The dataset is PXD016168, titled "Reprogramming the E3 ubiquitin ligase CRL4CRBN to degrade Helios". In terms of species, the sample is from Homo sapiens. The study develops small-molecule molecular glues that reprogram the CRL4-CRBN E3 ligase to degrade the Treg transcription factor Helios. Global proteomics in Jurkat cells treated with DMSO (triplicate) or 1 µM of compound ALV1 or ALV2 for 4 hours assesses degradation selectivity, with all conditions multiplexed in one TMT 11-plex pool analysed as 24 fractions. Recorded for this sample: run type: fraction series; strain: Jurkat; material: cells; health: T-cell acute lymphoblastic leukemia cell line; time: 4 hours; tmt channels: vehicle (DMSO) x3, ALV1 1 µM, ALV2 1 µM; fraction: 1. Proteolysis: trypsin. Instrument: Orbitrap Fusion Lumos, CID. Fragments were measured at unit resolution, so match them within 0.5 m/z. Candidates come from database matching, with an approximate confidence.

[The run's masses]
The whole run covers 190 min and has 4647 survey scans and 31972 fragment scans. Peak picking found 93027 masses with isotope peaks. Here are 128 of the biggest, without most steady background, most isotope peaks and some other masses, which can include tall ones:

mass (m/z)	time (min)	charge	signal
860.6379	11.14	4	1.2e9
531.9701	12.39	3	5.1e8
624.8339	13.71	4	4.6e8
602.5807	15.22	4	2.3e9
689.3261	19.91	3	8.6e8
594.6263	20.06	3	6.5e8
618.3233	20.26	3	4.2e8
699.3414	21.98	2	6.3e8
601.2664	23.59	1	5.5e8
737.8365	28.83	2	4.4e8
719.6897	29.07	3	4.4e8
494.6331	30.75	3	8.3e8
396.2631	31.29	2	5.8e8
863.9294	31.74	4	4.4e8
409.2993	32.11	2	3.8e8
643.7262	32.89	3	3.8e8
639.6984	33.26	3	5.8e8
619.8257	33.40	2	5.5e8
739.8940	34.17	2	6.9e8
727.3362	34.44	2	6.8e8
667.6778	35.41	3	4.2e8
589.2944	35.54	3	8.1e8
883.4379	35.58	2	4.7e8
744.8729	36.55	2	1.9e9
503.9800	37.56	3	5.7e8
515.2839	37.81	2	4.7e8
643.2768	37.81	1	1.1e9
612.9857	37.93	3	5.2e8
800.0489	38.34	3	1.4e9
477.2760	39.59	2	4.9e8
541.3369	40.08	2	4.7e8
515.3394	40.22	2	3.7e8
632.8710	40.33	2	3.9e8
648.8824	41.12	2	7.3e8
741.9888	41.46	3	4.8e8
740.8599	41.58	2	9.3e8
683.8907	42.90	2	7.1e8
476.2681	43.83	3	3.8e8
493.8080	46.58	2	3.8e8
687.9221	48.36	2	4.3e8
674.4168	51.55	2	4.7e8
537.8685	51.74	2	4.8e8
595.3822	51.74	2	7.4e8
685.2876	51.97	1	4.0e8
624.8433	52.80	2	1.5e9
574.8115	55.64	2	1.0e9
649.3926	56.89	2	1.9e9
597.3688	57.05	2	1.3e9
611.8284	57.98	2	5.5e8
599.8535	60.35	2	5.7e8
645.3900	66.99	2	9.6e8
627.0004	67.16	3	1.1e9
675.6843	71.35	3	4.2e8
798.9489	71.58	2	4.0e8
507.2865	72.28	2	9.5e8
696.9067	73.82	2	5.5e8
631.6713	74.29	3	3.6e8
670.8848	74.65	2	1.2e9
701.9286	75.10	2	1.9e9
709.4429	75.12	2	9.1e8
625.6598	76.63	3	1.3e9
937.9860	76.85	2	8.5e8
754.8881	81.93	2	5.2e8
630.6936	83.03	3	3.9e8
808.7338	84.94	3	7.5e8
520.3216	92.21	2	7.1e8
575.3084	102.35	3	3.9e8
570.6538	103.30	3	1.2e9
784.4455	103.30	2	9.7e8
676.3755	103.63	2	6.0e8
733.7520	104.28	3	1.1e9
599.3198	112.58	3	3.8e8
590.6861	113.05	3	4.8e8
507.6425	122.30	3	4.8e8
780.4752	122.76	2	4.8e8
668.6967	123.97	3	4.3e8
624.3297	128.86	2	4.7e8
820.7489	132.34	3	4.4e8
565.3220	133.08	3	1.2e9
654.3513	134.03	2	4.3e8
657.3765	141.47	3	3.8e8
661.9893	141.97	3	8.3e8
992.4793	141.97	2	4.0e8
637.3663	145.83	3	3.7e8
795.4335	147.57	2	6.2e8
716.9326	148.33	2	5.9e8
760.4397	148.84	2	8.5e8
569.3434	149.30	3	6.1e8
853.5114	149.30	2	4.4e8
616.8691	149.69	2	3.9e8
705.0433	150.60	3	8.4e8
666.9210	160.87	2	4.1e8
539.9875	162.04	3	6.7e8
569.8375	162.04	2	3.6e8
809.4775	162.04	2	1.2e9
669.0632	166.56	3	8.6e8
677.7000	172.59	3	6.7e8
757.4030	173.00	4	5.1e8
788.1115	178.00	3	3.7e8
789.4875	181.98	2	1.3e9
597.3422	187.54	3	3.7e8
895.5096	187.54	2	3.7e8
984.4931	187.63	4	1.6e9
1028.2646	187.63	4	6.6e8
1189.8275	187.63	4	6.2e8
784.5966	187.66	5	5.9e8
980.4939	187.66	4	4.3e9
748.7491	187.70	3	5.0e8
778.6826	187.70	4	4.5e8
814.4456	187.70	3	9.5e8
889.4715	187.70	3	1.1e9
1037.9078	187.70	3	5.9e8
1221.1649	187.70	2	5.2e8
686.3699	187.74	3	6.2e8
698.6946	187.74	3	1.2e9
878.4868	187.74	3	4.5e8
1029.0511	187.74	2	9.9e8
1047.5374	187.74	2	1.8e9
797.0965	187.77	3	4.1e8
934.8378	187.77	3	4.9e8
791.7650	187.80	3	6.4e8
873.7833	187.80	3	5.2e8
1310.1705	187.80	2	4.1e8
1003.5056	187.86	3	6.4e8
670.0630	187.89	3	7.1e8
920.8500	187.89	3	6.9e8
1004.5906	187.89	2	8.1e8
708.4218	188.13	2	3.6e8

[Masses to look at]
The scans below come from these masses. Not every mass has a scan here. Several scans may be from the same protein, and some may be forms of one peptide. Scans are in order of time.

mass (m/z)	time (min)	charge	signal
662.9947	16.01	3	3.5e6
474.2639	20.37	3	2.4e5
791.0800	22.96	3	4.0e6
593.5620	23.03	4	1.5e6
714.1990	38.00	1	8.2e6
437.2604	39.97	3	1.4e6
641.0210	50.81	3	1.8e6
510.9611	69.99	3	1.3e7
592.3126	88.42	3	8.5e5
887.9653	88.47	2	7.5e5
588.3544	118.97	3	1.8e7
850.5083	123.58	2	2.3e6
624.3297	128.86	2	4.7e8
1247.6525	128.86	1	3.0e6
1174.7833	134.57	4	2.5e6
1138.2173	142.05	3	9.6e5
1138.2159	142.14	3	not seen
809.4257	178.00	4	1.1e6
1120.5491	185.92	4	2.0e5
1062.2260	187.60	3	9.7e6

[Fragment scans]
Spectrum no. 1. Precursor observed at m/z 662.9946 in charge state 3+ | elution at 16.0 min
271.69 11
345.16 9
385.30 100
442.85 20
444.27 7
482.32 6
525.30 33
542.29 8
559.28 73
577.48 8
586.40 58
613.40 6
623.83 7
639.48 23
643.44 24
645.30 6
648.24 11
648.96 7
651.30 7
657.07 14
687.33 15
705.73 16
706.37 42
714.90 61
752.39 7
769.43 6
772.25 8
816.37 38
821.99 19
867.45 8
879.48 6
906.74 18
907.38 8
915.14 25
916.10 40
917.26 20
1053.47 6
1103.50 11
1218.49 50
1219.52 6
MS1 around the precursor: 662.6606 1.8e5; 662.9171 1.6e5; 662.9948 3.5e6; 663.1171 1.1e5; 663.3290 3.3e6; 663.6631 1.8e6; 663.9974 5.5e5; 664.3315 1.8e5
Proposed peptides:
- [TMT6plex]-DVDQETGEDLNPNRR	0.99
From: ATP-dependent RNA helicase DHX8 (DHX8, Q14562)
Labelled peaks: 385.30 y6²⁺ | 559.28 b3 | 714.90 y12²⁺ | 586.40 y10²⁺ | 1218.49 b9 | 816.37 b5 | 525.30 y4-NH3 | 442.85 y7²⁺ | 821.99 y14²⁺ | 906.74 b14²⁺ | 705.73 y12-H2O²⁺ | 687.33 b4 | 657.07 prec-H2O³⁺ | 1103.50 b8 | 271.69 y4²⁺ | 345.16 b1 | 542.29 y4 | 577.48 y10-H2O²⁺ | 867.45 y7-NH3 | 444.27 b2 | 651.30 y11²⁺ | 752.39 y6-NH3 | 769.43 y6 | 1219.52 b9 isotope | 1053.47 y9-NH3

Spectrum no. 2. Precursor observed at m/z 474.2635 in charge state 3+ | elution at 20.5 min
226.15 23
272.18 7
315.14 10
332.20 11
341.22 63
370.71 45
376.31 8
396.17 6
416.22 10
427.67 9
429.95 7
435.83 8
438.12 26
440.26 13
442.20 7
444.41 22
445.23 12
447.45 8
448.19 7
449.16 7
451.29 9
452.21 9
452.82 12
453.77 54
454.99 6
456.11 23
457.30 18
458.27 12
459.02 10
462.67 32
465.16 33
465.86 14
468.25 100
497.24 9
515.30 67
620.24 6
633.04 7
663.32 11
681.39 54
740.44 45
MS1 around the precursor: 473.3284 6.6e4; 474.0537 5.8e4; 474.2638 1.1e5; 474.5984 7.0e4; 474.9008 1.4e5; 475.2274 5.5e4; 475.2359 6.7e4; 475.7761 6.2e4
Proposed peptides:
- [TMT6plex]-EGVPQPSGPPAR	0.90
From: DNA excision repair protein ERCC-1 (ERCC1, P07992)
Labelled peaks: 468.25 prec-H2O³⁺ | 515.30 b3 | 341.22 y7²⁺ | 453.77 y9²⁺ | 681.39 y7 | 740.44 b5 | 370.71 b5²⁺ | 462.67 b7²⁺ | 440.26 y4 | 663.32 y7-H2O | 332.20 y7-H2O²⁺ | 416.22 b2 | 497.24 y5 | 396.17 y8-H2O²⁺

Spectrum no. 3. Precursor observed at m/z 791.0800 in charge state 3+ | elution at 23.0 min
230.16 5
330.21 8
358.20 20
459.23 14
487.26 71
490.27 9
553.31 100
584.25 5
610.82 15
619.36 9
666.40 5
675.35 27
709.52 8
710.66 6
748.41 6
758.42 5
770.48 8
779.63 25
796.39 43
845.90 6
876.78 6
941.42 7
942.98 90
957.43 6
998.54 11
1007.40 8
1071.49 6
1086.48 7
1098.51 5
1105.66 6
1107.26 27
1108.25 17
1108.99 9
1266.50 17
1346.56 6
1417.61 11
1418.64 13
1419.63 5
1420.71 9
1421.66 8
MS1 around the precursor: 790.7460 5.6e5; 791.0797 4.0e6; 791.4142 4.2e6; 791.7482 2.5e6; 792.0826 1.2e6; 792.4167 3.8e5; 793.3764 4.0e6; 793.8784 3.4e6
Proposed peptides:
- [TMT6plex]-QEPPDPEEDK[TMT6plex]EENK[TMT6plex]	0.99
From: Methyl-CpG-binding domain protein 1 (MBD1, Q9UIS9)
Labelled peaks: 553.31 y5²⁺ | 942.98 y12²⁺ | 487.26 b2 | 796.39 b5 | 675.35 y7²⁺ | 779.63 y9-H2O²⁺ | 358.20 b1 | 1266.50 b9 | 610.82 y6²⁺ | 459.23 a2 | 998.54 b13²⁺ or y13-H2O²⁺ | 619.36 y3 | 490.27 y2 | 330.21 a1 | 1007.40 y13²⁺ | 941.42 b12²⁺ | 845.90 y10²⁺ | 876.78 b11²⁺ | 1105.66 y5 | 748.41 y4 | 584.25 b3

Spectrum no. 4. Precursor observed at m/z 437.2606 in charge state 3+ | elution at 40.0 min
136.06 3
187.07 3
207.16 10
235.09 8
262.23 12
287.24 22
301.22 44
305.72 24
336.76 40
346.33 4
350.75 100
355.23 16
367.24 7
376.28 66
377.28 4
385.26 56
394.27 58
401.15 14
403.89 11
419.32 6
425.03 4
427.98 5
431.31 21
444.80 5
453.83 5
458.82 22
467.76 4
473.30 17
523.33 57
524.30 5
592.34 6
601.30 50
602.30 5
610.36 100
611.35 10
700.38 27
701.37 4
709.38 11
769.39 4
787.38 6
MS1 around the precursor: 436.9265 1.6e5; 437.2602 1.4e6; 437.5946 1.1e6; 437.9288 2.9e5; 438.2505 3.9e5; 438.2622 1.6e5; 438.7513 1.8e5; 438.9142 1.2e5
Proposed peptides:
- [TMT6plex]-HAYVSFK[TMT6plex]	0.99
From: E3 ubiquitin-protein ligase Praja-2 (PJA2, O43164)
Labelled peaks: 610.36 y3 | 350.75 b4²⁺ | 376.28 y1 | 394.27 b5²⁺ | 523.33 y2 | 385.26 b5-H2O²⁺ | 601.30 b3 | 301.22 b3²⁺ | 700.38 b4 | 305.72 y3²⁺ | 458.82 b6-H2O²⁺ | 431.31 prec-H2O³⁺ | 355.23 y4²⁺ | 262.23 y2²⁺ | 709.38 y4 | 611.35 y3 isotope | 367.24 b1 | 787.38 b5 | 592.34 y3-H2O | 524.30 y2 isotope | 602.30 b3 isotope | 769.39 b5-H2O | 467.76 b6²⁺ | 377.28 y1 isotope | 701.37 b4 isotope | 346.33 y4-H2O²⁺ | 136.06 immonium Y

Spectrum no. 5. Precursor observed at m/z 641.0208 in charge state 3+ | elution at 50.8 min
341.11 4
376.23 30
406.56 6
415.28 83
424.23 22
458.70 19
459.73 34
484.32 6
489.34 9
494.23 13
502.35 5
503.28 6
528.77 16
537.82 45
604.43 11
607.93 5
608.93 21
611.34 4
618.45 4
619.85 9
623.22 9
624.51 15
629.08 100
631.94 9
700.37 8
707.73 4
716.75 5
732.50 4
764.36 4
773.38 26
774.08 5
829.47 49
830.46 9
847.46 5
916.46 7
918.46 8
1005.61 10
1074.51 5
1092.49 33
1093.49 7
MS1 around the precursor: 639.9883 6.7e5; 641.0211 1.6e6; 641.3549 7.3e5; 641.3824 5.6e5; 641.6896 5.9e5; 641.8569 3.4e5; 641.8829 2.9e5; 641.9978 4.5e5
Proposed peptides:
- [TMT6plex]-QTGALM[Oxidation]ASSPQDIK[TMT6plex]	0.99
From: DNA nucleotidylexotransferase (DNTT, P04053)
Labelled peaks: 415.28 y5²⁺ | 829.47 y5 | 537.82 y8²⁺ | 459.73 b7²⁺ | 1092.49 b9 | 376.23 y1 | 773.38 b13²⁺ or y13-H2O²⁺ | 424.23 b6²⁺ | 458.70 y6²⁺ | 528.77 y8-H2O²⁺ | 604.43 y3 | 1005.61 b8 | 489.34 y2 | 830.46 y5 isotope | 918.46 b7 | 700.37 b5 | 1093.49 b9 isotope | 916.46 y6 | 503.28 b8²⁺ | 502.35 y7²⁺ | 847.46 b6 | 716.75 b12²⁺ | 707.73 b12-H2O²⁺ | 611.34 y9²⁺ | 764.36 b13-H2O²⁺ | 732.50 y4

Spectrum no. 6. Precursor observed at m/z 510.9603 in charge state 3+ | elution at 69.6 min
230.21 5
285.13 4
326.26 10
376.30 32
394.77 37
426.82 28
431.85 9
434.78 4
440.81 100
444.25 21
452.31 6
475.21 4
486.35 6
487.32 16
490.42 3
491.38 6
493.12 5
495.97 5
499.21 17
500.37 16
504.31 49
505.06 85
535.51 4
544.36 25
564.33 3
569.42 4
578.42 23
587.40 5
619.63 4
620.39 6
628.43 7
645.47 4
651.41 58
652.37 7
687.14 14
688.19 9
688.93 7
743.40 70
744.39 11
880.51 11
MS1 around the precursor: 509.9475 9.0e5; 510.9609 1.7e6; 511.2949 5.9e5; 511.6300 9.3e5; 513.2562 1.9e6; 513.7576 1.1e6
Proposed peptides:
- [TMT6plex]-VDALDHFQK[TMT6plex]	0.99
From: DNA nucleotidylexotransferase (DNTT, P04053)
Labelled peaks: 440.81 b6²⁺ | 505.06 prec-H2O³⁺ | 743.40 b5 | 651.41 y3 | 504.31 y2 | 394.77 y4²⁺ | 376.30 y1 | 544.36 y7²⁺ | 578.42 b8²⁺ | 444.25 b2 | 487.32 a3 or y2-NH3 | 880.51 b6 | 744.39 b5 isotope | 326.26 y3²⁺ | 431.85 b6-H2O²⁺ | 628.43 b4 | 652.37 y3 isotope | 452.31 y5²⁺ | 486.35 y2-H2O | 569.42 b8-H2O²⁺

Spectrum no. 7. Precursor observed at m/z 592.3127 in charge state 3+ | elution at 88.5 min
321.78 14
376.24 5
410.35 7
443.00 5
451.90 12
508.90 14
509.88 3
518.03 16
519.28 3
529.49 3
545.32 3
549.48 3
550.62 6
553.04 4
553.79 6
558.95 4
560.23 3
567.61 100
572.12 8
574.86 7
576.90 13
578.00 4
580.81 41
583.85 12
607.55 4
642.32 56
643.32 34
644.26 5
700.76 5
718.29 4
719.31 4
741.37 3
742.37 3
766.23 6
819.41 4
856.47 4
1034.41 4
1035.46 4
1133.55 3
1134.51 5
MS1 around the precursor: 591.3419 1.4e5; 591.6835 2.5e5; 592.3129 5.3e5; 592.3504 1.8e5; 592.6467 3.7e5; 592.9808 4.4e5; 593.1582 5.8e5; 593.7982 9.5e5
Proposed peptides:
- [TMT6plex]-DEMLTTNVPEIQR	0.90
From: ATP-dependent RNA helicase DHX8 (DHX8, Q14562)
Labelled peaks: 567.61 b8²⁺ | 642.32 y5 | 518.03 b7²⁺ | 508.90 b7-H2O²⁺ | 321.78 y5²⁺ | 576.90 y10-H2O²⁺ | 451.90 b6-H2O²⁺ | 819.41 b5 | 718.29 b4 | 1034.41 b7 | 1133.55 b8 | 741.37 y6 | 529.49 y9²⁺ | 545.32 y4

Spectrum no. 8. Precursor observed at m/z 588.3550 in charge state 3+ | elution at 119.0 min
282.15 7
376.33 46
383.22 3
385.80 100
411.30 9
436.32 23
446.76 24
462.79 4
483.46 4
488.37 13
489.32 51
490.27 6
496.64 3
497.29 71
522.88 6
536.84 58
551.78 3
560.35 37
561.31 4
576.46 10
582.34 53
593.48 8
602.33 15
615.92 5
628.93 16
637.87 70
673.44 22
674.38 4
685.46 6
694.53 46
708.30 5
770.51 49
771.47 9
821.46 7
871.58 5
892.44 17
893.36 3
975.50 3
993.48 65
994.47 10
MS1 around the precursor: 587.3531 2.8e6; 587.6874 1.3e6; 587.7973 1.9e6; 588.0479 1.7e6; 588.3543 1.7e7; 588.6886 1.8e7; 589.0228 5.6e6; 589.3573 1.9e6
Proposed peptides:
- [TMT6plex]-YNSNLATPIAIK[TMT6plex]	0.99
From: Spindle and kinetochore-associated protein 3 (SKA3, Q8IX90)
Labelled peaks: 385.80 y5²⁺ | 497.29 b7²⁺ | 637.87 b10²⁺ | 993.48 b7 | 536.84 b8-H2O²⁺ | 582.34 prec-H2O³⁺ | 489.32 y2 | 770.51 y5 | 376.33 y1 | 694.53 b11²⁺ | 560.35 y3 | 446.76 b6²⁺ | 436.32 y6²⁺ | 673.44 y4 | 892.44 b6 | 628.93 y10²⁺ or b10-H2O²⁺ | 602.33 b9²⁺ | 488.37 b7-H2O²⁺ | 994.47 b7 isotope | 576.46 y9-H2O²⁺ | 771.47 y5 isotope | 411.30 b5²⁺ | 593.48 b9-H2O²⁺ | 821.46 b5 | 685.46 b11-H2O²⁺ | 708.30 b4 | 871.58 y6 | 462.79 y7-H2O²⁺ | 561.31 y3 isotope | 674.38 y4 isotope | 893.36 b6 isotope | 975.50 b7-H2O

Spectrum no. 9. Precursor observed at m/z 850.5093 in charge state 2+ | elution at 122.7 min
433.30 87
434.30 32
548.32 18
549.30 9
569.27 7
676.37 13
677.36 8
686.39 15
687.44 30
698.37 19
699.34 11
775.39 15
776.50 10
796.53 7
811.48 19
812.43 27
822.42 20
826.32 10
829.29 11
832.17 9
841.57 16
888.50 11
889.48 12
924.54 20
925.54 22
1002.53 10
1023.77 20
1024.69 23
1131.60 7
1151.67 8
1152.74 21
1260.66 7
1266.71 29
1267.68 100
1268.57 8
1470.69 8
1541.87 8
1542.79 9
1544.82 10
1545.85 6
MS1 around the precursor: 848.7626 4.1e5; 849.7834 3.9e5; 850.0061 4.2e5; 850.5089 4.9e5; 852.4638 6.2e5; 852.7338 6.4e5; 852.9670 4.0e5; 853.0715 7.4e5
Proposed peptides: unidentified

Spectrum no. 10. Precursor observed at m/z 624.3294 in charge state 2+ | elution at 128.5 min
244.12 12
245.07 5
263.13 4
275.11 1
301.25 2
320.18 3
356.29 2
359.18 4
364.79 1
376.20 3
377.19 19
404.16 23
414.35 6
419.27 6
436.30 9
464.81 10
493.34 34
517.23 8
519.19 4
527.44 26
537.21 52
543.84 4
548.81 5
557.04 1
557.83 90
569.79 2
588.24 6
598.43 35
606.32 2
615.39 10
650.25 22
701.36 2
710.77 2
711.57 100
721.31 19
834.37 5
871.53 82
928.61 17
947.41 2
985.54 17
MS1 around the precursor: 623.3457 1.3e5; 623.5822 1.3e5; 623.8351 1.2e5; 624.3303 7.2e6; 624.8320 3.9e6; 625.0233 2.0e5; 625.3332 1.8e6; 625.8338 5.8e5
Proposed peptides:
- [TMT6plex]-ALLALC[Carbamidomethyl]GGED	0.99
From: Annexin A6 (ANXA6, P08133)
Labelled peaks: 711.57 b5 | 871.53 b6 | 537.21 y5 | 598.43 b4 | 527.44 b3 | 650.25 y6 | 377.19 y4 | 721.31 y7 | 985.54 b8 | 928.61 b7 | 615.39 prec-H2O²⁺ | 414.35 b2 | 834.37 y8 | 519.19 y5-H2O | 359.18 y4-H2O | 263.13 y2 | 320.18 y3 | 301.25 b1

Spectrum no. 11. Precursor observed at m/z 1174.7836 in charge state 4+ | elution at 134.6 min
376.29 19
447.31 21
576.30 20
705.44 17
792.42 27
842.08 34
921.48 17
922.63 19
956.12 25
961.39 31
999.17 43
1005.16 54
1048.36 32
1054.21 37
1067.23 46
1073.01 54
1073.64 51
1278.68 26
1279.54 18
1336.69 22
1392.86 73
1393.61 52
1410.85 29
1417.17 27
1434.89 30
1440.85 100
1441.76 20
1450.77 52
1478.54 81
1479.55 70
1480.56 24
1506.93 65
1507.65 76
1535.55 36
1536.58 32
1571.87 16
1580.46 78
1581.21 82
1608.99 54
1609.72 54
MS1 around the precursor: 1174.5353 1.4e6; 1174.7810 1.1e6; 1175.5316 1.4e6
Proposed peptides:
- [TMT6plex]-ETENNQM[Oxidation]TSESGATAGRQEVDNTFWNGCGDYYQLYDK[TMT6plex]	0.50
From: E3 ubiquitin-protein ligase Praja-2 (PJA2, O43164), if the peptide is right
Labelled peaks: 1450.77 y22²⁺ | 1336.69 y8 | 376.29 y1 | 705.44 b10²⁺ | 1571.87 y25²⁺ or b26²⁺

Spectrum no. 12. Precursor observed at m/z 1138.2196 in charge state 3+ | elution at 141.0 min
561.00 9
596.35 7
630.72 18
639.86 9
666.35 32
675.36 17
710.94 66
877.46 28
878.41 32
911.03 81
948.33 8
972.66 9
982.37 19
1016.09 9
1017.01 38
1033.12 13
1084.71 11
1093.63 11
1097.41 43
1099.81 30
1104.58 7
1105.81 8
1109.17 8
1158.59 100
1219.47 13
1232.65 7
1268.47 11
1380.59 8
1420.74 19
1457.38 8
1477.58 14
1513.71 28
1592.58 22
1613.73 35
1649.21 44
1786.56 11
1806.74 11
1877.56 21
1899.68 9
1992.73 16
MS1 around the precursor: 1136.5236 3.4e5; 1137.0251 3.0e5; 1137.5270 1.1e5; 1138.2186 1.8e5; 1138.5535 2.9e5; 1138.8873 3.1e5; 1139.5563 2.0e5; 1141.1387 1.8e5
Proposed peptides:
- [TMT6plex]-HFPPAVIEASAAPSSEPDPDAPPSNDSIAEAP	0.90
From: E3 ubiquitin-protein ligase Praja-2 (PJA2, O43164)
Labelled peaks: 1158.59 b21²⁺ | 911.03 b16²⁺ | 710.94 b12²⁺ | 1649.21 b31²⁺ | 1097.41 y11 | 1017.01 b18²⁺ | 1613.73 b30²⁺ | 878.41 b6 | 1513.71 b28²⁺ | 1592.58 y16 | 982.37 y10-H2O | 1420.74 b12 | 630.72 b10-H2O²⁺ | 675.36 b11²⁺ | 1992.73 y20 | 1477.58 y15-H2O | 561.00 b8²⁺ | 639.86 b10²⁺ | 1380.59 y14 | 1457.38 b27²⁺ | 596.35 b9²⁺

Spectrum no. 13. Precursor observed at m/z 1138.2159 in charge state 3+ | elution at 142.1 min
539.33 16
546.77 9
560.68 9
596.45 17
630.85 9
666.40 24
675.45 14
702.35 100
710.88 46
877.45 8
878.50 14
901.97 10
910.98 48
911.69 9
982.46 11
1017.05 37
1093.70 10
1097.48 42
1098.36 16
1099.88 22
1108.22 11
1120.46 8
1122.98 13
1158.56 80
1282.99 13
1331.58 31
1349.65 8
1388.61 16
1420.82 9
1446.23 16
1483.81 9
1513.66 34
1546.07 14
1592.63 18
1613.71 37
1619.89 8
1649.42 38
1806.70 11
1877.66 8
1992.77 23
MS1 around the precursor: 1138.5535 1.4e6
Same precursor as scan 12. Shared peaks include scan 12's b18²⁺, b21²⁺, b28²⁺, b30²⁺, b31²⁺, y11, y16 and y20.
Proposed peptides:
- [TMT6plex]-HFPPAVIEASAAPSSEPDPDAPPSNDSIAEAP	0.90
From: E3 ubiquitin-protein ligase Praja-2 (PJA2, O43164)
Labelled peaks: 702.35 y7 | 1158.56 b21²⁺ | 910.98 b16²⁺ | 710.88 b12²⁺ | 1097.48 y11 | 1649.42 b31²⁺ | 1613.71 b30²⁺ | 1017.05 b18²⁺ | 1513.66 b28²⁺ | 1331.58 b11-H2O | 1992.77 y20 | 1592.63 y16 | 596.45 b9²⁺ | 1098.36 y11 isotope | 675.45 b11²⁺ | 878.50 b6 | 1122.98 b20²⁺ | 982.46 y10-H2O | 901.97 b16-H2O²⁺ | 560.68 b8²⁺ | 1420.82 b12 | 1120.46 b8 | 1349.65 b11

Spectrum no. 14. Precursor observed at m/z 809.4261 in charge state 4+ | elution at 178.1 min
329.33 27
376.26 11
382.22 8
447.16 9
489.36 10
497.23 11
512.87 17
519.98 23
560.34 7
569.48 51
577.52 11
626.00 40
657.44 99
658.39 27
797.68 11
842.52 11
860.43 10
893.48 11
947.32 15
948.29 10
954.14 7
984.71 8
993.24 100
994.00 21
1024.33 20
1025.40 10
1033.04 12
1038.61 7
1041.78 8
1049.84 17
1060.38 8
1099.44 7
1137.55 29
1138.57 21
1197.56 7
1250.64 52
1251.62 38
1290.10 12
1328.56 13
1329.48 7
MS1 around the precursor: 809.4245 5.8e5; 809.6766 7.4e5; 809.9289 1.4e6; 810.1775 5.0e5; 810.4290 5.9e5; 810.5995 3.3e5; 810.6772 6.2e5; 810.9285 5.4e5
Proposed peptides:
- [TMT6plex]-TEFTQGMILPTM[Oxidation]NGESVDPVGQPALK[TMT6plex]	0.90
From: Activator of 90 kDa heat shock protein ATPase homolog 1 (AHSA1, O95433)
Labelled peaks: 993.24 y17²⁺ | 657.44 y4 | 1250.64 b9 | 569.48 b8²⁺ | 626.00 b9²⁺ | 1251.62 b9 isotope | 1137.55 b8 | 658.39 y4 isotope | 329.33 y4²⁺ | 519.98 y8²⁺ | 1138.57 b8 isotope | 512.87 b7²⁺ | 1049.84 y18²⁺ | 1290.10 b22²⁺ | 842.52 y6 | 376.26 y1 | 577.52 y9²⁺ | 893.48 b6 | 489.36 y2 | 1041.78 b17²⁺ | 1099.44 b18²⁺ | 560.34 y3 | 1197.56 b20²⁺ | 1038.61 y8

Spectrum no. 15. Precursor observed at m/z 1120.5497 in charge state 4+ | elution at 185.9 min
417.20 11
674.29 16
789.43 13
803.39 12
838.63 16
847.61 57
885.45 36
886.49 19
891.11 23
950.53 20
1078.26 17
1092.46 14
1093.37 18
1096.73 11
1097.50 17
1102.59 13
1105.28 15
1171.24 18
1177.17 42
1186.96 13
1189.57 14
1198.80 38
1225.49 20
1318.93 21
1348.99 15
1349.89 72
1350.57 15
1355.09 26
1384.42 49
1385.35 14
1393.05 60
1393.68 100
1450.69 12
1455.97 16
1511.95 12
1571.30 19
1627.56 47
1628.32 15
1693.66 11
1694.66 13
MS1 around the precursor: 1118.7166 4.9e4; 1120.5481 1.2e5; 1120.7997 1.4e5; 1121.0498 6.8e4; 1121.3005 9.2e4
Proposed peptides:
- [TMT6plex]-ILAETQPELGTWGDGK[TMT6plex]GEDELSPEEIQM[Oxidation]FEQENQR picked at isotope +1	0.90
From: Syntaxin-18 (STX18, Q9P2W9)
Labelled peaks: 1393.68 b22²⁺ | 1349.89 b21²⁺ | 847.61 y13²⁺ | 1384.42 b22-H2O²⁺ | 1627.56 b26²⁺ or y26²⁺ | 1198.80 y29³⁺ | 885.45 b6 | 891.11 y14²⁺ | 950.53 y7 | 1225.49 y9 | 886.49 b6 isotope | 1171.24 b18²⁺ | 1078.26 b16²⁺ | 1097.50 y8 | 1455.97 y23²⁺ | 674.29 y5 | 1694.66 y13 isotope | 803.39 y6 | 1450.69 y11-NH3 | 1693.66 y13 | 417.20 y3

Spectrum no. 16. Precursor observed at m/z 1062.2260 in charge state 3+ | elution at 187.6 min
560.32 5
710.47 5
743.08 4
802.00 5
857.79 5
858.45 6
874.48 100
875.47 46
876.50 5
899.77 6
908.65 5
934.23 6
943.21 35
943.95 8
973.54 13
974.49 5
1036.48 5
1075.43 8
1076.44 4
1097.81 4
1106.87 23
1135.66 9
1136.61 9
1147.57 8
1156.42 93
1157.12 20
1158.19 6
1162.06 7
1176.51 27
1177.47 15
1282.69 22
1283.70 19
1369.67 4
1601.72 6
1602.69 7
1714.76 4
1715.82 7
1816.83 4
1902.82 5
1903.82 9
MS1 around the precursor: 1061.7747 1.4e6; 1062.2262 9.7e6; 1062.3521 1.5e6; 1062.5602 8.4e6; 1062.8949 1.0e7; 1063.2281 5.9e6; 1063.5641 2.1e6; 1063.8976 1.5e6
Proposed peptides:
- [TMT6plex]-ADTQDEWTPGTAVLTSPVLVPGC[Carbamidomethyl]PSK[TMT6plex]	0.90
From: Methyl-CpG-binding domain protein 1 (MBD1, Q9UIS9)
Labelled peaks: 874.48 y6 | 1156.42 b20²⁺ | 875.47 y6 isotope | 943.21 b16-H2O²⁺ | 1176.51 b8 | 1106.87 b19²⁺ | 1282.69 y10 | 1283.70 y10 isotope | 1177.47 b8 isotope | 973.54 y7 | 1075.43 b7 | 1602.69 b13 isotope | 1601.72 b13 | 908.65 b15²⁺ | 1902.82 b16 | 560.32 y3 | 857.79 b14²⁺ | 974.49 y7 isotope | 1714.76 b14 | 1076.44 b7 isotope | 1369.67 y11

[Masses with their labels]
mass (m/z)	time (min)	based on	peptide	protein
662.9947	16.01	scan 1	[TMT6plex]-DVDQETGEDLNPNRR	DHX8
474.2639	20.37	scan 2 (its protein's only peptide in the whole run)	[TMT6plex]-EGVPQPSGPPAR	ERCC1 (rests on one peptide)
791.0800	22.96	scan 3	[TMT6plex]-QEPPDPEEDK[TMT6plex]EENK[TMT6plex]	MBD1
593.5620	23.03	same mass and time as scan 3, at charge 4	[TMT6plex]-QEPPDPEEDK[TMT6plex]EENK[TMT6plex]	MBD1
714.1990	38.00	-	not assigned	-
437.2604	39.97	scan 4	[TMT6plex]-HAYVSFK[TMT6plex]	PJA2
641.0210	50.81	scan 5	[TMT6plex]-QTGALM[Oxidation]ASSPQDIK[TMT6plex]	DNTT
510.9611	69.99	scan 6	[TMT6plex]-VDALDHFQK[TMT6plex]	DNTT
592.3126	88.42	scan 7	[TMT6plex]-DEMLTTNVPEIQR	DHX8
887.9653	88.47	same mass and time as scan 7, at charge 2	[TMT6plex]-DEMLTTNVPEIQR	DHX8
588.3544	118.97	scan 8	[TMT6plex]-YNSNLATPIAIK[TMT6plex]	SKA3
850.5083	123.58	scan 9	not assigned	-
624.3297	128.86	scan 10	[TMT6plex]-ALLALC[Carbamidomethyl]GGED	ANXA6
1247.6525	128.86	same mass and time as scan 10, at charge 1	[TMT6plex]-ALLALC[Carbamidomethyl]GGED	ANXA6
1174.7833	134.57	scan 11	[TMT6plex]-ETENNQM[Oxidation]TSESGATAGRQEVDNTFWNGCGDYYQLYDK[TMT6plex] (only a guess)	PJA2, if the peptide is right
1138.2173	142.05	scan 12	[TMT6plex]-HFPPAVIEASAAPSSEPDPDAPPSNDSIAEAP	PJA2
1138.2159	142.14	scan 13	[TMT6plex]-HFPPAVIEASAAPSSEPDPDAPPSNDSIAEAP	PJA2
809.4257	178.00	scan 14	[TMT6plex]-TEFTQGMILPTM[Oxidation]NGESVDPVGQPALK[TMT6plex]	AHSA1
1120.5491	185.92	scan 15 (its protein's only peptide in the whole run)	[TMT6plex]-ILAETQPELGTWGDGK[TMT6plex]GEDELSPEEIQM[Oxidation]FEQENQR picked at isotope +1	STX18 (rests on one peptide)
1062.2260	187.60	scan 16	[TMT6plex]-ADTQDEWTPGTAVLTSPVLVPGC[Carbamidomethyl]PSK[TMT6plex]	MBD1

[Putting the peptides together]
- Scans 1 and 7: 2 peptides of ATP-dependent RNA helicase DHX8 (DHX8, Q14562). These scans cover residues 337-351 and 910-922 of its 1220 residues.
- Scans 3 and 16: 2 peptides of Methyl-CpG-binding domain protein 1 (MBD1, Q9UIS9). These scans cover residues 503-528 and 539-552 of its 605 residues.
- Scans 4, 12 and 13: 2 peptides of E3 ubiquitin-protein ligase Praja-2 (PJA2, O43164). These scans cover residues 40-46 and 677-708 of its 708 residues. Scan 11 may belong here too.
- Scans 5 and 6: 2 peptides of DNA nucleotidylexotransferase (DNTT, P04053). These scans cover residues 18-31 and 394-402 of its 509 residues.